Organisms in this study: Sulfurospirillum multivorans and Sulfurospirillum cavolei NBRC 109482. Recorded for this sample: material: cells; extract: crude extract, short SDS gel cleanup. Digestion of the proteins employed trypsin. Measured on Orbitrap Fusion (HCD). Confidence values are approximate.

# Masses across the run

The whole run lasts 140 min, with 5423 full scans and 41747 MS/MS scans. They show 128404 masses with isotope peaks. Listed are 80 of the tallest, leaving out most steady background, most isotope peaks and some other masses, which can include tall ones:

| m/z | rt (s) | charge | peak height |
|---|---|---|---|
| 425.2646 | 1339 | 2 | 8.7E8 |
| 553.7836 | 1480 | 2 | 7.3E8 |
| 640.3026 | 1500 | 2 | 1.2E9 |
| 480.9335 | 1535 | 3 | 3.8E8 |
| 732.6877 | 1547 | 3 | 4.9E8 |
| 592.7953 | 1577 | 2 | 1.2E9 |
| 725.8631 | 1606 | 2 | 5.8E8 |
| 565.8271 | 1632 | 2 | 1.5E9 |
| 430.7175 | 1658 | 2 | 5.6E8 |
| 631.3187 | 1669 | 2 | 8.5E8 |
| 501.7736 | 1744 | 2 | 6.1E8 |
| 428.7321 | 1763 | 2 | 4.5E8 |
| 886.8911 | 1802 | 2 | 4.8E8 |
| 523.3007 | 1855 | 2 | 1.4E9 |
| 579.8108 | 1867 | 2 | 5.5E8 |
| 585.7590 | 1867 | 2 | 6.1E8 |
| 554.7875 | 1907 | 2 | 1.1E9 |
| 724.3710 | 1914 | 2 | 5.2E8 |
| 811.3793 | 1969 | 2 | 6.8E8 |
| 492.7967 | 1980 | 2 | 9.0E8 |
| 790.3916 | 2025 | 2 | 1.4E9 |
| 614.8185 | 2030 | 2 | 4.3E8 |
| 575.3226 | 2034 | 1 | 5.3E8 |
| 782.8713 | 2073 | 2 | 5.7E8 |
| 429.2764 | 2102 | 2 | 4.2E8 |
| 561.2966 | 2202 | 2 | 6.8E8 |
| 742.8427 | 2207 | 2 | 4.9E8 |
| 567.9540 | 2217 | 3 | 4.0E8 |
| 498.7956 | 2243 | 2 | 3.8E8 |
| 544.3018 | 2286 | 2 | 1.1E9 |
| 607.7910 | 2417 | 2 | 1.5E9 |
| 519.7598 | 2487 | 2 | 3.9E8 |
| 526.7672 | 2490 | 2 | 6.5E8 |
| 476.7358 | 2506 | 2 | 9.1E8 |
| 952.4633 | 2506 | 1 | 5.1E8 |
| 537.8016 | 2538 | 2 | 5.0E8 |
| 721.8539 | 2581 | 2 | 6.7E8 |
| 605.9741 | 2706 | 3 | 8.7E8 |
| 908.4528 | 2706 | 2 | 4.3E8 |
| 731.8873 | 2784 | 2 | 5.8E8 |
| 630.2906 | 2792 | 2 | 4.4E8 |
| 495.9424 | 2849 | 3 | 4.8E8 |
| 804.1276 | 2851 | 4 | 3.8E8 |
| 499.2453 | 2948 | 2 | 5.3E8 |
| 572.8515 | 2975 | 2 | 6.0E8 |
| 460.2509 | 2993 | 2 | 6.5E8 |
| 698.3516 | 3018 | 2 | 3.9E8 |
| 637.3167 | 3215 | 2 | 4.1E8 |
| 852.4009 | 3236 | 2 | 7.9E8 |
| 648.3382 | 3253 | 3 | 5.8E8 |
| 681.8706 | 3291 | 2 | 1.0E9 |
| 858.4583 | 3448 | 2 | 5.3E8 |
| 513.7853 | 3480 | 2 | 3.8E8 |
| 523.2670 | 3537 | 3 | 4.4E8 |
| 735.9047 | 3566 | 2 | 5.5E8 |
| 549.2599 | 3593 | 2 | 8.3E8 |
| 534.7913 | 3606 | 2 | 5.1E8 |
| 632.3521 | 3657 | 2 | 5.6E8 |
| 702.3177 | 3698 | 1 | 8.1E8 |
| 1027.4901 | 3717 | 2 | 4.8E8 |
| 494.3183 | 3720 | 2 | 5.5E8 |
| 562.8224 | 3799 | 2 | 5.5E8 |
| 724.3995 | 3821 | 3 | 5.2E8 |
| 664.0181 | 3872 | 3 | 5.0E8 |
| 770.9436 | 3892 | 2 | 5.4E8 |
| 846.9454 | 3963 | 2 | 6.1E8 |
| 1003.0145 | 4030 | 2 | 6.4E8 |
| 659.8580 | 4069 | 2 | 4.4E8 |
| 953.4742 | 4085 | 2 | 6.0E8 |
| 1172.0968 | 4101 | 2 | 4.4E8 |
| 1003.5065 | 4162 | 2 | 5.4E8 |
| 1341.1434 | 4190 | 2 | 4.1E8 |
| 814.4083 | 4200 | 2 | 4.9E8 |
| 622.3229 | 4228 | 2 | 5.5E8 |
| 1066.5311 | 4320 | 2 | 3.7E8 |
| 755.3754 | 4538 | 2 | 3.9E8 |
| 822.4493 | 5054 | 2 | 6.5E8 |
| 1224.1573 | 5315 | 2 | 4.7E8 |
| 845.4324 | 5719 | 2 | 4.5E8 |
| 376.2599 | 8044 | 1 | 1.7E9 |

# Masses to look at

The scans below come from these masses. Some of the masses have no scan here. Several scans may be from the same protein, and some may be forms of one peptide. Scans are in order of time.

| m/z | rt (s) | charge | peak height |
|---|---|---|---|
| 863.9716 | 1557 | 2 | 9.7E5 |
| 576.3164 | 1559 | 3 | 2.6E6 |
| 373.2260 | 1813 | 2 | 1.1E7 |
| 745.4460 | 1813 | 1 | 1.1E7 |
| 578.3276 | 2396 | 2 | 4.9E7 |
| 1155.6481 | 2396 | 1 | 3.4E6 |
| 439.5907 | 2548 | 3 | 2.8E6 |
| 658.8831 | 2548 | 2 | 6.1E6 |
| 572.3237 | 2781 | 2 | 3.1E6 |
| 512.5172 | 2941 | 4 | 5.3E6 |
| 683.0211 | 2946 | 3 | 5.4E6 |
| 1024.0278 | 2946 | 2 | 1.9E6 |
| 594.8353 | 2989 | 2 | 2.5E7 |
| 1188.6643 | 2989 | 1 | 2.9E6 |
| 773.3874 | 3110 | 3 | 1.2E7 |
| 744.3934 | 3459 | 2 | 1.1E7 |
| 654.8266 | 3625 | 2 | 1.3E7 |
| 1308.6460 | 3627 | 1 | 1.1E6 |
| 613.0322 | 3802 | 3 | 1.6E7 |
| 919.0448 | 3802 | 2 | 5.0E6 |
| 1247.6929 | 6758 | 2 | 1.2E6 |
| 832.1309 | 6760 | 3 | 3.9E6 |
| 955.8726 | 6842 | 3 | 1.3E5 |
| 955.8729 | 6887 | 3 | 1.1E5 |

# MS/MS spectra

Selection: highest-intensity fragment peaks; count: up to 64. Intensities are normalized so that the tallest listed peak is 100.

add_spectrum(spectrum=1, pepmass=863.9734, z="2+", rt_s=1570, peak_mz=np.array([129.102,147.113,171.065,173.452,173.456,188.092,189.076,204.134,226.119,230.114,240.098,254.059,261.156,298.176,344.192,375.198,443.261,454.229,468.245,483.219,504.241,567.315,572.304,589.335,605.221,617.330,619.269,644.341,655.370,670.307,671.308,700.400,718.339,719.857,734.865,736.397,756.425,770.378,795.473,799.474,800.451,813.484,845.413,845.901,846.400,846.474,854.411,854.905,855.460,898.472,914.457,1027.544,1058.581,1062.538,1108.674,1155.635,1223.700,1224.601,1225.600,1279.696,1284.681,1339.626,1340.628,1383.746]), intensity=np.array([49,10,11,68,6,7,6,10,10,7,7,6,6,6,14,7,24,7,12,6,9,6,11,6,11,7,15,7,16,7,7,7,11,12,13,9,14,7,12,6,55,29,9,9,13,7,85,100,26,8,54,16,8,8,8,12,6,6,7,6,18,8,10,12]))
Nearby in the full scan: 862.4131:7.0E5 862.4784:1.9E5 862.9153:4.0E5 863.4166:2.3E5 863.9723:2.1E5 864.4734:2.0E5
Fragment ions: y1 at 147.113; y2 at 261.156; y3 at 375.198; y4 at 504.241; y5 at 619.269; y6 at 718.339; y8 at 914.457; y9 at 1027.544; y10 at 1155.635; y11 at 1284.681; y12 at 1383.746; y13++ at 756.425; b3 at 344.192; b4 at 443.261; b5 at 572.304; b6 at 700.400; b7 at 813.484; b10 at 1108.674; b11 at 1223.700; y1-H2O at 129.102; b7-H2O at 795.473; p-NH3++ at 855.460
Peptide call: TNKVEKLPVVDENNK
Assignment confidence: confident, 99%
Other possibilities: none found

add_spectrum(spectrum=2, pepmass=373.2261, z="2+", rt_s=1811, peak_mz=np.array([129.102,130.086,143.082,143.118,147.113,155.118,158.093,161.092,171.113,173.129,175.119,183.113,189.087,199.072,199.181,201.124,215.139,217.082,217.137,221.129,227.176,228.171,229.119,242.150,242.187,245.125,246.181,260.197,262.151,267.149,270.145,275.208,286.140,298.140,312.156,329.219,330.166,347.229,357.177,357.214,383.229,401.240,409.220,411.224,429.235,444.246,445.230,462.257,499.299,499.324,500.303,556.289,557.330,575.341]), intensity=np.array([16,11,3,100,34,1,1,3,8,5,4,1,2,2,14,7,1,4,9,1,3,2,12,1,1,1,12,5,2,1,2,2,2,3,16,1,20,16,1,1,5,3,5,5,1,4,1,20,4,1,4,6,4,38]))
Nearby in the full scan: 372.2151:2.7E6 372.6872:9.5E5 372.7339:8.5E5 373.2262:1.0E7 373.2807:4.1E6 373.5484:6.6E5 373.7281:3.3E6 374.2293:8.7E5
Fragment ions: y1 at 147.113; y2 at 246.181; y3 at 347.229; y4 at 462.257; y5 at 575.341; b2 at 171.113; y1-H2O at 129.102; y1-NH3 at 130.086; y2-H2O at 228.171; y3-H2O at 329.219; y4-H2O at 444.246; y4-NH3 at 445.230; y5-H2O at 557.330; a2 at 143.118; int(TV-CO) at 173.129; int(TV-H2O) at 183.113; int(DT-CO) at 189.087; int(DT-H2O) at 199.072; int(II-CO) at 199.181; int(TV) at 201.124; int(DT) at 217.082; int(II) at 227.176; int(ID) at 229.119; int(IDT-H2O) at 312.156; int(IDT) at 330.166; int(IDTV) at 429.235
Peptide call: GIIDTVK
Assignment confidence: confident, 99%
Other possibilities: none found

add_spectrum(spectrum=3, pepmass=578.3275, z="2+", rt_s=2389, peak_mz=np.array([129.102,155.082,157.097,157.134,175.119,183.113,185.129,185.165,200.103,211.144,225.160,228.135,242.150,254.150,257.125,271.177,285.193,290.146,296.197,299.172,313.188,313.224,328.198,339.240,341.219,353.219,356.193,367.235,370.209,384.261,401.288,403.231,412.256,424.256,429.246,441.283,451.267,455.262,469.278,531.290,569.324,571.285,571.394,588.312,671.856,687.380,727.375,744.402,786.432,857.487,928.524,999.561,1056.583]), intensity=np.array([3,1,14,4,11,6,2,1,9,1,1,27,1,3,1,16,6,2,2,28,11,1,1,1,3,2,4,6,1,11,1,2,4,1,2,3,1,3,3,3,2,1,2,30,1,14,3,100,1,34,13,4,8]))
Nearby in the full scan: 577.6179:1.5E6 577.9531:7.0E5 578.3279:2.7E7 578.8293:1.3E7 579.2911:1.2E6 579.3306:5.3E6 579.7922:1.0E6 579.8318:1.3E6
Fragment ions: y1 at 175.119; y2 at 290.146; y3 at 403.231; y4 at 531.290; y5 at 588.312; y6 at 687.380; y7 at 744.402; y8 at 857.487; y8++ at 429.246; y9 at 928.524; y10 at 999.561; y11 at 1056.583; b2 at 157.097; b3 at 228.135; b4 at 299.172; b5 at 412.256; b6 at 469.278; y5-NH3 at 571.285; y7-NH3 at 727.375; b6-H2O at 451.267; a2 at 129.102; a4 at 271.177; a5 at 384.261; a6 at 441.283; p-H2O++ at 569.324; int(AI-CO) at 157.134; int(AI) at 185.129; int(GAA) at 200.103; int(QL) at 242.150; int(GAAI) at 313.188; int(AIGV) at 341.219
Peptide call: VGAAIGVGQLDR
Assignment confidence: confident, 99%
Other possibilities: none found

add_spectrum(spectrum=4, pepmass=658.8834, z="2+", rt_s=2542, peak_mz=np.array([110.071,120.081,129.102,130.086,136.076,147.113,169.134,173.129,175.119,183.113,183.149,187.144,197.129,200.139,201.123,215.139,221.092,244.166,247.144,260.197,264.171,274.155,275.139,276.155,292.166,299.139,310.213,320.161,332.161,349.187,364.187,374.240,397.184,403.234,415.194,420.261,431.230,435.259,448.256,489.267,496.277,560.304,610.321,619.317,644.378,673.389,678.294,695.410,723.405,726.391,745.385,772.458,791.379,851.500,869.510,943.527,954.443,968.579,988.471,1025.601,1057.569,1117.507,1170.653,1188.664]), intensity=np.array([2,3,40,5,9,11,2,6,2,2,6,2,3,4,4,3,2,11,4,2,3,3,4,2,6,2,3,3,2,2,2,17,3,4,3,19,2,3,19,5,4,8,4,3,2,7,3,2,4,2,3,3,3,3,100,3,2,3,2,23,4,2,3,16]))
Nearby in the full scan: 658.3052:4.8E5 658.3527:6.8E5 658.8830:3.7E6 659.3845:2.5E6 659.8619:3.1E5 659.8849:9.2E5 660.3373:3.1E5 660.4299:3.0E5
Fragment ions: y1 at 147.113; y2 at 260.197; y4 at 374.240; y5 at 489.267; y6 at 560.304; y7 at 673.389; y8 at 772.458; y9 at 869.510; y9++ at 435.259; y10 at 968.579; y11 at 1025.601; y12 at 1188.664; b2 at 292.166; b3 at 349.187; b4 at 448.256; b6 at 644.378; b9 at 943.527; b11 at 1057.569; b12 at 1170.653; y1-H2O at 129.102; y1-NH3 at 130.086; y9-H2O at 851.500; b2-H2O at 274.155; b2-NH3 at 275.139; b3-NH3 at 332.161; b4-NH3 at 431.230; a2 at 264.171; a4 at 420.261; int(VP-CO) at 169.134; int(VP) at 197.129; int(YG) at 221.092; int(PVI) at 310.213; int(YGV) at 320.161; int(PVIAD) at 496.277; Imm-Y at 136.076
Peptide call: KYGVPVIADGGIK
Assignment confidence: confident, 99%
Other possibilities: none found

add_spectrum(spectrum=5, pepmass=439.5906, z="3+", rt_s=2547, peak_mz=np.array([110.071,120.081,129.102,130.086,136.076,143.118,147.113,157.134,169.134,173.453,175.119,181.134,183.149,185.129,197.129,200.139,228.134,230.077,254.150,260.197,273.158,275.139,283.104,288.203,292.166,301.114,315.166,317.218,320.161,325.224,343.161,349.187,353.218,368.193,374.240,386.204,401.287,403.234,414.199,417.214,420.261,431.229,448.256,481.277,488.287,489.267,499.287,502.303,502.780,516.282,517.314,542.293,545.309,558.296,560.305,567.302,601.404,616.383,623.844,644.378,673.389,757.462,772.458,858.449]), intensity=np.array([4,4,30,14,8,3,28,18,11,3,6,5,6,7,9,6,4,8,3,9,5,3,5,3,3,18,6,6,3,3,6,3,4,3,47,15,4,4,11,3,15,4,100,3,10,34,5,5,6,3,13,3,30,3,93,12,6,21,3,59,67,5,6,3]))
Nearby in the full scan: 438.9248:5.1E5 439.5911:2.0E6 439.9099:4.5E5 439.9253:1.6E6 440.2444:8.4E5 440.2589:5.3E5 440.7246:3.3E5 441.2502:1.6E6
The same neutral mass as scan 4, at another charge and at about the same time. Shared peaks include scan 4's b6, y1, y2, y4, y5, y6, y7 and y8.
Fragment ions: y1 at 147.113; y2 at 260.197; y3 at 317.218; y4 at 374.240; y5 at 489.267; y6 at 560.305; y7 at 673.389; y8 at 772.458; b2 at 292.166; b3 at 349.187; b4 at 448.256; b5 at 545.309; b5++ at 273.158; b6 at 644.378; b7 at 757.462; y1-H2O at 129.102; y1-NH3 at 130.086; y6-H2O at 542.293; b2-NH3 at 275.139; b4-NH3 at 431.229; a4 at 420.261; a5 at 517.314; a6 at 616.383; int(IA-CO) at 157.134; int(VP-CO) at 169.134; int(IA) at 185.129; int(VP) at 197.129; int(GGI) at 228.134; int(DGG) at 230.077; int(GVP) at 254.150; int(ADGG) at 301.114; int(YGV) at 320.161; int(DGGI) at 343.161; int(GVPV) at 353.218; int(YGVP) at 417.214; Imm-Y at 136.076
Peptide call: KYGVPVIADGGIK
Assignment confidence: confident, 99%
Other possibilities: none found

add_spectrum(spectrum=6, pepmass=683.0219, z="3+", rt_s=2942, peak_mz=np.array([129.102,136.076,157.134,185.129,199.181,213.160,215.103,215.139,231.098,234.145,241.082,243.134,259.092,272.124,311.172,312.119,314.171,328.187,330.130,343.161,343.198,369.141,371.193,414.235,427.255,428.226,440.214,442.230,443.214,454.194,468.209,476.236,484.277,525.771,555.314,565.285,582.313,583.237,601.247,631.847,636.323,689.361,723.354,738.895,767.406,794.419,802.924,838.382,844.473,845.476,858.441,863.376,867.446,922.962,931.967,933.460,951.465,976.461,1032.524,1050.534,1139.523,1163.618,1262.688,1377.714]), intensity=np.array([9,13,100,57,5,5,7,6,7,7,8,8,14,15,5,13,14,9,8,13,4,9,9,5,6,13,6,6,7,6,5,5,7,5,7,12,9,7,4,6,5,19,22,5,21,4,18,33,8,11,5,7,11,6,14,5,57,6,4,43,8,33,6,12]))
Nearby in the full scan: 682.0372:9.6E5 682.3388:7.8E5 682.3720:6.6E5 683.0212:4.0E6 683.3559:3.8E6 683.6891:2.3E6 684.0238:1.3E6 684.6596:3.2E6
Fragment ions: y2 at 234.145; y4 at 428.226; y5 at 565.285; y6 at 636.323; y7 at 723.354; y8 at 838.382; y9 at 951.465; y9++ at 476.236; y10 at 1050.534; y10++ at 525.771; y11 at 1163.618; y11++ at 582.313; y12 at 1262.688; y12++ at 631.847; y13 at 1377.714; y13++ at 689.361; y14++ at 738.895; y15++ at 767.406; y16++ at 802.924; y17++ at 867.446; y18++ at 931.967; b2 at 185.129; b3 at 314.171; b4 at 443.214; y1-H2O at 129.102; y9-H2O at 933.460; y10-H2O at 1032.524; y17-H2O++ at 858.441; y18-H2O++ at 922.962; a2 at 157.134; int(VL) at 213.160; int(VD) at 215.103; int(LE-CO) at 215.139; int(EE-CO) at 231.098; int(EE-H2O) at 241.082; int(LE) at 243.134; int(EE) at 259.092; int(GVD) at 272.124; int(EEA-H2O) at 312.119; int(DVL) at 328.187; int(EEA) at 330.130; int(AGVD) at 343.161; int(GVDV) at 371.193; int(VDVL) at 427.255
Peptide call: ALEEAGVDVLVLDSAHGHSK
Assignment confidence: confident, 99%
Other possibilities: none found

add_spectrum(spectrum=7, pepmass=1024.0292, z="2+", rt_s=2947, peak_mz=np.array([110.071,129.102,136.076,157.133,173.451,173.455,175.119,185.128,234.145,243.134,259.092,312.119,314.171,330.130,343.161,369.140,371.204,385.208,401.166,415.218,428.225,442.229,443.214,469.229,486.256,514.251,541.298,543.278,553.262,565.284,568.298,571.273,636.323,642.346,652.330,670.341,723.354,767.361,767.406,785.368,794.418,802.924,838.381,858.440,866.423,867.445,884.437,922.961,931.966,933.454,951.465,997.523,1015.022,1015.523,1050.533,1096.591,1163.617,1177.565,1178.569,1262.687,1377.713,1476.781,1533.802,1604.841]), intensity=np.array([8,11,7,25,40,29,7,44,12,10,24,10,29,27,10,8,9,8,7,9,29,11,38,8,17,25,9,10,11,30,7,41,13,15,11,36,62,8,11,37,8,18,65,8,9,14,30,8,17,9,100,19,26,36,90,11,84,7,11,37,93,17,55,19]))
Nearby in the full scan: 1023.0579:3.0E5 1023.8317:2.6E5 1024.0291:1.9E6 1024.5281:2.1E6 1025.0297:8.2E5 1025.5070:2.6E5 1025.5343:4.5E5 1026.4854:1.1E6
Same neutral mass as scan 6, at another charge and at about the same time. The peaks in common include scan 6's y10, y11, y12, y13, y15++, y16++, y17++ and y18++.
Fragment ions: y2 at 234.145; y3 at 371.204; y4 at 428.225; y5 at 565.284; y6 at 636.323; y7 at 723.354; y8 at 838.381; y9 at 951.465; y10 at 1050.533; y11 at 1163.617; y12 at 1262.687; y13 at 1377.713; y14 at 1476.781; y15 at 1533.802; y15++ at 767.406; y16 at 1604.841; y16++ at 802.924; y17++ at 867.445; y18++ at 931.966; b2 at 185.128; b3 at 314.171; b4 at 443.214; b5 at 514.251; b6 at 571.273; b7 at 670.341; b8 at 785.368; b9 at 884.437; b10 at 997.523; b11 at 1096.591; y1-H2O at 129.102; y9-H2O at 933.454; y16-NH3++ at 794.418; y17-H2O++ at 858.440; y18-H2O++ at 922.961; b6-H2O at 553.262; b7-H2O at 652.330; b8-H2O at 767.361; b9-H2O at 866.423; a2 at 157.133; a4 at 415.218; a5 at 486.256; a6 at 543.278; a7 at 642.346; p-H2O++ at 1015.022; p-NH3++ at 1015.523; int(LE) at 243.134; int(EE) at 259.092; int(EEA-H2O) at 312.119; int(EEA) at 330.130; int(AGVD) at 343.161; Imm-H at 110.071
Peptide call: ALEEAGVDVLVLDSAHGHSK
Assignment confidence: confident, 99%
Other possibilities: none found

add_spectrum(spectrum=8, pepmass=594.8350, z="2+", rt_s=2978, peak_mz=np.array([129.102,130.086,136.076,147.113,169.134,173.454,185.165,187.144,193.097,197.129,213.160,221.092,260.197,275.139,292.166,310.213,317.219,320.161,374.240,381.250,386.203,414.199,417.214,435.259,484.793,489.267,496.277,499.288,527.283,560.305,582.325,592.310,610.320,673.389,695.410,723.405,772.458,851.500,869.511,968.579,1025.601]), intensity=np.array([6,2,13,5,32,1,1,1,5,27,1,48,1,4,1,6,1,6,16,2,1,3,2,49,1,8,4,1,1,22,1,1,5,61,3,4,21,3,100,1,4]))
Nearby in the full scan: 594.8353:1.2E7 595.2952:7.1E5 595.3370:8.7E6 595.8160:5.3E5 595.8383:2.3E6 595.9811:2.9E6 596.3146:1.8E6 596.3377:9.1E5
Compared with scan 5, the neutral mass is about 128.09 Da lighter. Recurring here: that scan's y1, y2, y3, y4, y5, y6, y7 and y8. Moved by the same mass: scan 5's b3 to 221.092 (b2 here), b4 to 320.161 (b3 here), b5 to 417.214 (b4 here).
Fragment ions: y1 at 147.113; y2 at 260.197; y3 at 317.219; y4 at 374.240; y5 at 489.267; y6 at 560.305; y7 at 673.389; y8 at 772.458; y9 at 869.511; y9++ at 435.259; y10 at 968.579; y10++ at 484.793; y11 at 1025.601; b2 at 221.092; b3 at 320.161; b4 at 417.214; y1-H2O at 129.102; y1-NH3 at 130.086; y9-H2O at 851.500; a2 at 193.097; a3 at 292.166; int(VP-CO) at 169.134; int(VI-CO) at 185.165; int(VP) at 197.129; int(VI) at 213.160; int(PVI) at 310.213; int(PVIA) at 381.250; int(PVIAD) at 496.277; Imm-Y at 136.076
Peptide call: YGVPVIADGGIK
Assignment confidence: confident, 99%
Other possibilities: none found

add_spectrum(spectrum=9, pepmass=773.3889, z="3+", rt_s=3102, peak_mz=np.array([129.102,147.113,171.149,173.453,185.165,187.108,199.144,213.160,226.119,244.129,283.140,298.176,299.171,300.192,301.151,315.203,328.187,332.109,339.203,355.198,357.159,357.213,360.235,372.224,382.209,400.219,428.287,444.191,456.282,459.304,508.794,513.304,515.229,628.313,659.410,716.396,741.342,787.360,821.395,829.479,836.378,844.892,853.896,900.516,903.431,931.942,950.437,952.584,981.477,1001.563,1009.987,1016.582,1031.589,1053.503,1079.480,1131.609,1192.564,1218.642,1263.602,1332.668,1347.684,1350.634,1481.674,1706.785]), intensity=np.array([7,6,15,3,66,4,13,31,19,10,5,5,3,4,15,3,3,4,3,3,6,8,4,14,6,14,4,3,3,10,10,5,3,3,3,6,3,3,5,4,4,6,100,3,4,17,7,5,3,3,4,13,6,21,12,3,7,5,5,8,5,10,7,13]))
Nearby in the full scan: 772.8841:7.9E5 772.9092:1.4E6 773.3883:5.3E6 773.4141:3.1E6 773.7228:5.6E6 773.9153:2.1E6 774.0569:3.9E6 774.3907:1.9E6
Fragment ions: y1 at 147.113; y3 at 360.235; y4 at 459.304; y7 at 821.395; y8 at 950.437; y9 at 1079.480; y10 at 1192.564; y11 at 1263.602; y12 at 1350.634; y13 at 1481.674; y13++ at 741.342; y15 at 1706.785; y15++ at 853.896; y16++ at 903.431; y17++ at 931.942; y18++ at 981.477; y19++ at 1009.987; y20++ at 1053.503; b2 at 213.160; b3 at 300.192; b4 at 357.213; b5 at 456.282; b6 at 513.304; y1-H2O at 129.102; y15-H2O++ at 844.892; b4-H2O at 339.203; a2 at 185.165; a5 at 428.287; int(VS) at 187.108; int(PQ) at 226.119; int(VSG) at 244.129; int(SGVG) at 301.151; int(PQM) at 357.159; int(GVPQ) at 382.209; int(PQMS) at 444.191; int(PQMSA) at 515.229; int(PQMSAI) at 628.313
Peptide call: IVSGVGVPQMSAIEEC[Carbamidomethyl]SDVGRK
Assignment confidence: confident, 99%
Other possibilities: none found
Probable co-eluting peptide: VVESDPM[Oxidation]LTANILK [z=2] - b2 at 199.144; b3 at 328.187; y6 at 659.410; y9 at 1016.582; y10 at 1131.609; y11 at 1218.642; y12 at 1347.684

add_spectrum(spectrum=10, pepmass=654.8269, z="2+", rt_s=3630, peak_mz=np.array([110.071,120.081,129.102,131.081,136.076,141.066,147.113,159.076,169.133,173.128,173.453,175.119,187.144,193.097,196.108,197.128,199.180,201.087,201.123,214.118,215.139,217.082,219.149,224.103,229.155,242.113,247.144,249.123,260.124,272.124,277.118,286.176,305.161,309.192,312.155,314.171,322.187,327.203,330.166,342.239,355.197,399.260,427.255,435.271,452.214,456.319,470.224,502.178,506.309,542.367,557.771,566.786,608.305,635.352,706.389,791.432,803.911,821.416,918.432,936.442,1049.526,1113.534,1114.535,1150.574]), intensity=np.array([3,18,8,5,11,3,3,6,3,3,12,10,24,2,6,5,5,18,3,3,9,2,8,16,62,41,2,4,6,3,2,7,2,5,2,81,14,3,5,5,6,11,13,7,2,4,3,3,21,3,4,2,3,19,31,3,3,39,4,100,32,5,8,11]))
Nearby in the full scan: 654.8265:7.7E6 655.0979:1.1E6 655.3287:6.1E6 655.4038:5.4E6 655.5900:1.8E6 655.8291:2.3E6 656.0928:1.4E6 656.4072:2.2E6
Fragment ions: y1 at 175.119; y2 at 322.187; y3 at 435.271; y4 at 506.309; y5 at 635.352; y6 at 706.389; y7 at 821.416; y8 at 936.442; y9 at 1049.526; y10 at 1150.574; b2 at 159.076; b3 at 260.124; y2-NH3 at 305.161; y8-H2O at 918.432; y10-H2O++ at 566.786; b2-H2O at 141.066; b3-H2O at 242.113; b4-H2O at 355.197; b5-H2O at 470.224; a2 at 131.081; int(TL-CO) at 187.144; int(TL-H2O) at 197.128; int(AE) at 201.087; int(TL) at 215.139; int(AEA) at 272.124; int(TLD-H2O) at 312.155; int(EAI) at 314.171; int(TLD) at 330.166; Imm-F at 120.081
Peptide call: GTTLDDAEAIFR
Assignment confidence: confident, 99%
Other possibilities: none found

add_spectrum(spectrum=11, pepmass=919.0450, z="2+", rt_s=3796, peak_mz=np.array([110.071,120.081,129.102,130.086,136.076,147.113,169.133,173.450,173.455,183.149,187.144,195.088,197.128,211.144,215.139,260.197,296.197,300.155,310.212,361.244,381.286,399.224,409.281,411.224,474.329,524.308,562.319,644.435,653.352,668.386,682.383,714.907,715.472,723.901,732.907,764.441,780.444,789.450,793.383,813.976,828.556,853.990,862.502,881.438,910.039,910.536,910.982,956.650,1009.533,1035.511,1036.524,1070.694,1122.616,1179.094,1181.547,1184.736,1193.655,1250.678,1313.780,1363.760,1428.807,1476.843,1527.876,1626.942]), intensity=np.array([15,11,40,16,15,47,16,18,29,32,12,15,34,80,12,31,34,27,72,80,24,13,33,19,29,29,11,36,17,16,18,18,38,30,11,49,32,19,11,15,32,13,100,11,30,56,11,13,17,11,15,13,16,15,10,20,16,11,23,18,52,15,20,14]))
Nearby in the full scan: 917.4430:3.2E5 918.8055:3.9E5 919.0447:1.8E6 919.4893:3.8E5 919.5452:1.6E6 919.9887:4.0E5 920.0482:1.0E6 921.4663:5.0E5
Fragment ions: y1 at 147.113; y2 at 260.197; y3 at 361.244; y4 at 474.329; y6 at 644.435; y7 at 715.472; y8 at 828.556; y9 at 956.650; y10 at 1070.694; y11 at 1184.736; y12 at 1313.780; y13 at 1428.807; y13++ at 714.907; y14 at 1527.876; y14++ at 764.441; y15 at 1626.942; y15++ at 813.976; y16++ at 862.502; b2 at 211.144; b3 at 310.212; b4 at 409.281; b5 at 524.308; b6 at 653.352; b8 at 881.438; b9 at 1009.533; b10 at 1122.616; b11 at 1193.655; b12 at 1250.678; b13 at 1363.760; b13++ at 682.383; b14 at 1476.843; b15++ at 789.450; y1-H2O at 129.102; y1-NH3 at 130.086; y16-NH3++ at 853.990; b15-H2O++ at 780.444; a2 at 183.149; a4 at 381.286; p-H2O++ at 910.039; p-NH3++ at 910.536; int(PV-CO) at 169.133; int(IT-CO) at 187.144; int(PV) at 197.128; int(IT) at 215.139; int(PVV) at 296.197; int(PVVD) at 411.224
Peptide call: LPVVDENNKLAGLITIK
Assignment confidence: confident, 99%
Other possibilities: none found

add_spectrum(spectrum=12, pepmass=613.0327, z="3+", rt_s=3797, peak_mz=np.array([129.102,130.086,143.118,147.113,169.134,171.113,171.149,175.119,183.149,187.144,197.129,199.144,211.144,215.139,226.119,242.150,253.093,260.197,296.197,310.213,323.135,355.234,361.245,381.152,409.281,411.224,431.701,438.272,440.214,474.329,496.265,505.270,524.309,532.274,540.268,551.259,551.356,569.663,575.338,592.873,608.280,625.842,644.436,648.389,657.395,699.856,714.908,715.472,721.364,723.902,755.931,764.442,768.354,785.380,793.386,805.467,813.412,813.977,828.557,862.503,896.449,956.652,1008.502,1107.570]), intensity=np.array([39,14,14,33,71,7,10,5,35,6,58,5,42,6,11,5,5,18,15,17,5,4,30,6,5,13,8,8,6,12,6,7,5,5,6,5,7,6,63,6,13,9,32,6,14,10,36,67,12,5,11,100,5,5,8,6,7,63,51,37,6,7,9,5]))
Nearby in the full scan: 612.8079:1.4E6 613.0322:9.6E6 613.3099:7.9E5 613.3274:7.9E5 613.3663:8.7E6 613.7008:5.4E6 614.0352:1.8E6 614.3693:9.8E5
Same neutral mass as scan 11, in a different charge state and at about the same time. Shared peaks include that scan's y6, y7, y8, y9, y13++, y14++, y15++ and y16++.
Fragment ions: y1 at 147.113; y2 at 260.197; y3 at 361.245; y4 at 474.329; y6 at 644.436; y7 at 715.472; y8 at 828.557; y9 at 956.652; y11++ at 592.873; y12++ at 657.395; y13++ at 714.908; y14++ at 764.442; y15++ at 813.977; y16++ at 862.503; y16+++ at 575.338; b2 at 211.144; b3 at 310.213; b4 at 409.281; b5 at 524.309; b9++ at 505.270; b12++ at 625.842; y1-H2O at 129.102; y1-NH3 at 130.086; y12-H2O++ at 648.389; y14-NH3++ at 755.931; y15-NH3++ at 805.467; b9-H2O++ at 496.265; a2 at 183.149; int(GL-CO) at 143.118; int(PV-CO) at 169.134; int(GL) at 171.113; int(VV-CO) at 171.149; int(IT-CO) at 187.144; int(PV) at 197.129; int(VV) at 199.144; int(IT) at 215.139; int(LAG) at 242.150; int(PVV) at 296.197; int(LAGL) at 355.234; int(PVVD) at 411.224; int(PVVDE) at 540.268
Peptide call: LPVVDENNKLAGLITIK
Assignment confidence: confident, 99%
Other possibilities: none found
Probable co-eluting peptide: DHQINIIDTPGHVDFTIEVER [z=4] - y1 at 175.119; b2 at 253.093; b3 at 381.152; y4 at 532.274; b5 at 608.280; b6 at 721.364; y8 at 1008.502; y9 at 1107.570

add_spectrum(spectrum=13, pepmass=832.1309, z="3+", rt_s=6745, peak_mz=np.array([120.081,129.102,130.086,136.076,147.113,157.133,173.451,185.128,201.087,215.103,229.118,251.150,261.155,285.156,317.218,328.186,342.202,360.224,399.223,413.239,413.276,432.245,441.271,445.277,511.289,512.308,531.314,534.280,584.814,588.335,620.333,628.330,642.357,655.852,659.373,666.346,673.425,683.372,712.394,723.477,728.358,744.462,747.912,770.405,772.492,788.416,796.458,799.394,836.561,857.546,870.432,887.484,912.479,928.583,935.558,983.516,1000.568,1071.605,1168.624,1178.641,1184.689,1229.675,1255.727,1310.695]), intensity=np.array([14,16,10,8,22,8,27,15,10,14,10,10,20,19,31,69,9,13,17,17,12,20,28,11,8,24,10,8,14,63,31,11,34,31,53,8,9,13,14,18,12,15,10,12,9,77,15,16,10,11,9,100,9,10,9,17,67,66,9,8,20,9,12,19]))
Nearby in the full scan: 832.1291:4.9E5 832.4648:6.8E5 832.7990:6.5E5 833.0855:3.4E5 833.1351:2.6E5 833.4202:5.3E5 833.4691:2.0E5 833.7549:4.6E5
Fragment ions: y1 at 147.113; y3 at 317.218; y4 at 432.245; y5 at 531.314; y6 at 588.335; y7 at 659.373; y8 at 788.416; y9 at 887.484; y10 at 1000.568; y11 at 1071.605; y12 at 1184.689; y13 at 1255.727; b2 at 215.103; b3 at 328.186; b4 at 441.271; b5 at 512.308; b7 at 683.372; b8 at 796.458; b12 at 1168.624; b14 at 1310.695; y1-H2O at 129.102; y1-NH3 at 130.086; y8-H2O at 770.405; b7-NH3 at 666.346; a4 at 413.276; int(IA-CO) at 157.133; int(IA) at 185.128; int(AE) at 201.087; int(DI) at 229.118; int(DII) at 342.202; int(DIIA) at 413.239
Peptide call: VDIIAGNIATAEAALALVEAGVDGIK
Assignment confidence: confident, 99%
Other possibilities: none found
Probable co-eluting peptide: NAVFYGASNFTFDGAYTILAINK [z=3] - y2 at 261.155; b3 at 285.156; y4 at 445.277; y7 at 772.492; y8 at 935.558; y11 at 1178.641

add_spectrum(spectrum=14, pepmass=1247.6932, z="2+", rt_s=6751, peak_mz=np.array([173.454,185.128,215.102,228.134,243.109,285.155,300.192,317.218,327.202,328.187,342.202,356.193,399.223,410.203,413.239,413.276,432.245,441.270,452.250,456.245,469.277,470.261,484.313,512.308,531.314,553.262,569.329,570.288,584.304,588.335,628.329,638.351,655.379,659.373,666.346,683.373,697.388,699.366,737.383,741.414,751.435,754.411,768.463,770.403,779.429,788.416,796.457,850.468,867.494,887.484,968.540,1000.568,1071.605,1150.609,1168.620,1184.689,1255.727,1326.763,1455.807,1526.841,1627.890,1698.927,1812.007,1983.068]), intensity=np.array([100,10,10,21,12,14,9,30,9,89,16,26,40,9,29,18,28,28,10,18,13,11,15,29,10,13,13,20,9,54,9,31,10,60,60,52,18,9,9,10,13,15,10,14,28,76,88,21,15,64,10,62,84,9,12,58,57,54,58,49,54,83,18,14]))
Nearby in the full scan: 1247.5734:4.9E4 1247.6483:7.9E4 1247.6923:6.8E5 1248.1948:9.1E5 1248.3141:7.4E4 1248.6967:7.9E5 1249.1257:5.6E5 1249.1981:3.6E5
Same neutral mass as scan 13, at another charge and at about the same time. Shared peaks include scan 13's y6, y7, y8, y9, y10, y11, y12 and y13.
Fragment ions: y3 at 317.218; y4 at 432.245; y5 at 531.314; y6 at 588.335; y7 at 659.373; y8 at 788.416; y9 at 887.484; y10 at 1000.568; y11 at 1071.605; y12 at 1184.689; y13 at 1255.727; y14 at 1326.763; y15 at 1455.807; y16 at 1526.841; y17 at 1627.890; y18 at 1698.927; y19 at 1812.007; y21 at 1983.068; b2 at 215.102; b3 at 328.187; b4 at 441.270; b5 at 512.308; b6 at 569.329; b7 at 683.373; b8 at 796.457; b9 at 867.494; b10 at 968.540; b12 at 1168.620; y8-H2O at 770.403; b7-NH3 at 666.346; b8-NH3 at 779.429; b9-NH3 at 850.468; b12-H2O at 1150.609; a3 at 300.192; a4 at 413.276; a5 at 484.313; a7 at 655.379; a8 at 768.463; int(IA) at 185.128; int(NI) at 228.134; int(AGN) at 243.109; int(GNI) at 285.155; int(AALA) at 327.202; int(DII) at 342.202; int(IAGN) at 356.193; int(DIIA) at 413.239
Peptide call: VDIIAGNIATAEAALALVEAGVDGIK
Assignment confidence: confident, 99%
Other possibilities: none found

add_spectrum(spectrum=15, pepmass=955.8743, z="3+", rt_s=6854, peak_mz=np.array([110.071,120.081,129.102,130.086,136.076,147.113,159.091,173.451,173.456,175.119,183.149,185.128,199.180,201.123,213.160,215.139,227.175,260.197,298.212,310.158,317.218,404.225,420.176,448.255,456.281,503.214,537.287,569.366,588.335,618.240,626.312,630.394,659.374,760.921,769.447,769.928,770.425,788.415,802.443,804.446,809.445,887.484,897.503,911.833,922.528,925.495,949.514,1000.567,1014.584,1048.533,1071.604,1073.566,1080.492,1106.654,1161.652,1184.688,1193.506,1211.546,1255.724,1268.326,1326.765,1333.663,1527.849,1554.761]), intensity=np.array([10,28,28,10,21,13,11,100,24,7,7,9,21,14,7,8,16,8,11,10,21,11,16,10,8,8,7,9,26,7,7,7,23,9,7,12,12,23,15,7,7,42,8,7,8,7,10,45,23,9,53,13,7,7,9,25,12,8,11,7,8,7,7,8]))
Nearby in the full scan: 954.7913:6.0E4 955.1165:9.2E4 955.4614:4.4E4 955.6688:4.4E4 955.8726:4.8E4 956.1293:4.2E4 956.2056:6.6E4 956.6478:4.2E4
Fragment ions: y1 at 147.113; y2 at 260.197; y3 at 317.218; y6 at 588.335; y7 at 659.374; y8 at 788.415; y9 at 887.484; y10 at 1000.567; y11 at 1071.604; y12 at 1184.688; y13 at 1255.724; y14 at 1326.765; b15++ at 769.928; b18++ at 897.503; y1-H2O at 129.102; y1-NH3 at 130.086; b9-NH3 at 922.528; b15-H2O++ at 760.921; a2 at 215.139; int(IIA) at 298.212; int(LKVD) at 456.281; b15++ iso1 at 770.425
Peptide call: ELKVDIIAGNIATAEAALALVEAGVDGIK isolated at M+1
Assignment confidence: fairly confident, 90%
Other possibilities: none found

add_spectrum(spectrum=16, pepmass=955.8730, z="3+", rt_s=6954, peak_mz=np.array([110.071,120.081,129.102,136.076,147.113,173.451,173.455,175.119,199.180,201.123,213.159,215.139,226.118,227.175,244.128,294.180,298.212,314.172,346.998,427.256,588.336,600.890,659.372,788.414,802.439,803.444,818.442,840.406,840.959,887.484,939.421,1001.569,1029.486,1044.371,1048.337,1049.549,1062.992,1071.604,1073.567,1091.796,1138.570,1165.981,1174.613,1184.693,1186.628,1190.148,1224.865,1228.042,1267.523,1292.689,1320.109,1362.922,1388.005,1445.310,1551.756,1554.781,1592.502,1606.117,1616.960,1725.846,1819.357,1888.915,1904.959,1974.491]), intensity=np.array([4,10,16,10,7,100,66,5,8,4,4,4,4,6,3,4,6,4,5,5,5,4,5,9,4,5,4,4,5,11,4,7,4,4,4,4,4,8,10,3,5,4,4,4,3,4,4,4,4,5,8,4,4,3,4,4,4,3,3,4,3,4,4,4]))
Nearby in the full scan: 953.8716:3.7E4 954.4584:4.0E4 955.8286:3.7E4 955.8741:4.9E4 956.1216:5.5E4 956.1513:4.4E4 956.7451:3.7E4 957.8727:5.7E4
Fragment ions: y1 at 147.113; y6 at 588.336; y7 at 659.372; y8 at 788.414; y9 at 887.484; y11 at 1071.604; y12 at 1184.693; b17++ at 840.959; y1-H2O at 129.102; a2 at 215.139
Peptide call: ELKVDIIAGNIATAEAALALVEAGVDGIK isolated at M+1
Assignment confidence: fairly confident, 90%
Other possibilities: none found

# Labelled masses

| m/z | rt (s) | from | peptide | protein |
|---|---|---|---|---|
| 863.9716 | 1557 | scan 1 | TNKVEKLPVVDENNK | guaB |
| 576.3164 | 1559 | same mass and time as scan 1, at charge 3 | TNKVEKLPVVDENNK | guaB |
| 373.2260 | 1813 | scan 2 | GIIDTVK | guaB |
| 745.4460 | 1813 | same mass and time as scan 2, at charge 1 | GIIDTVK | guaB |
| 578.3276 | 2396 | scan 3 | VGAAIGVGQLDR | guaB |
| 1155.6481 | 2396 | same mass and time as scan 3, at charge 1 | VGAAIGVGQLDR | guaB |
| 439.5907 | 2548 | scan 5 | KYGVPVIADGGIK | guaB |
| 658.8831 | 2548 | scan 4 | KYGVPVIADGGIK | guaB |
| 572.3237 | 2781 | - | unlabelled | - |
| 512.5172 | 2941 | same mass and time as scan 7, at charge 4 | ALEEAGVDVLVLDSAHGHSK | guaB |
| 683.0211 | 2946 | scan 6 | ALEEAGVDVLVLDSAHGHSK | guaB |
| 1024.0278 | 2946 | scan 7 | ALEEAGVDVLVLDSAHGHSK | guaB |
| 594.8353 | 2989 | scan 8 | YGVPVIADGGIK | guaB |
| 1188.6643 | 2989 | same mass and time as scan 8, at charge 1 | YGVPVIADGGIK | guaB |
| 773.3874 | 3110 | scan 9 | IVSGVGVPQMSAIEEC[Carbamidomethyl]SDVGRK | guaB |
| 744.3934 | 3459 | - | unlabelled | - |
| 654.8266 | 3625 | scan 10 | GTTLDDAEAIFR | guaB |
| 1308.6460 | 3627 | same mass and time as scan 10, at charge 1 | GTTLDDAEAIFR | guaB |
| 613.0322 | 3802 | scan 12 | LPVVDENNKLAGLITIK | guaB |
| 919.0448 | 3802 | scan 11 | LPVVDENNKLAGLITIK | guaB |
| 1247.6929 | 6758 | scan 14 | VDIIAGNIATAEAALALVEAGVDGIK | guaB |
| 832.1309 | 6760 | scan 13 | VDIIAGNIATAEAALALVEAGVDGIK | guaB |
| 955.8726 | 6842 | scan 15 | ELKVDIIAGNIATAEAALALVEAGVDGIK isolated at M+1 | guaB |
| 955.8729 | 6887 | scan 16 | ELKVDIIAGNIATAEAALALVEAGVDGIK isolated at M+1 | guaB |

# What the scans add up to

- Scans 1, 2, 3, 4, 5, 6, 7, 8, 9, 10, 11, 12, 13, 14, 15 and 16: 11 peptides of Inosine-5'-monophosphate dehydrogenase (guaB, A0AA86DYY9). These scans cover residues 163-197, 218-229, 232-258, 263-291 and 304-337 of its 482 residues.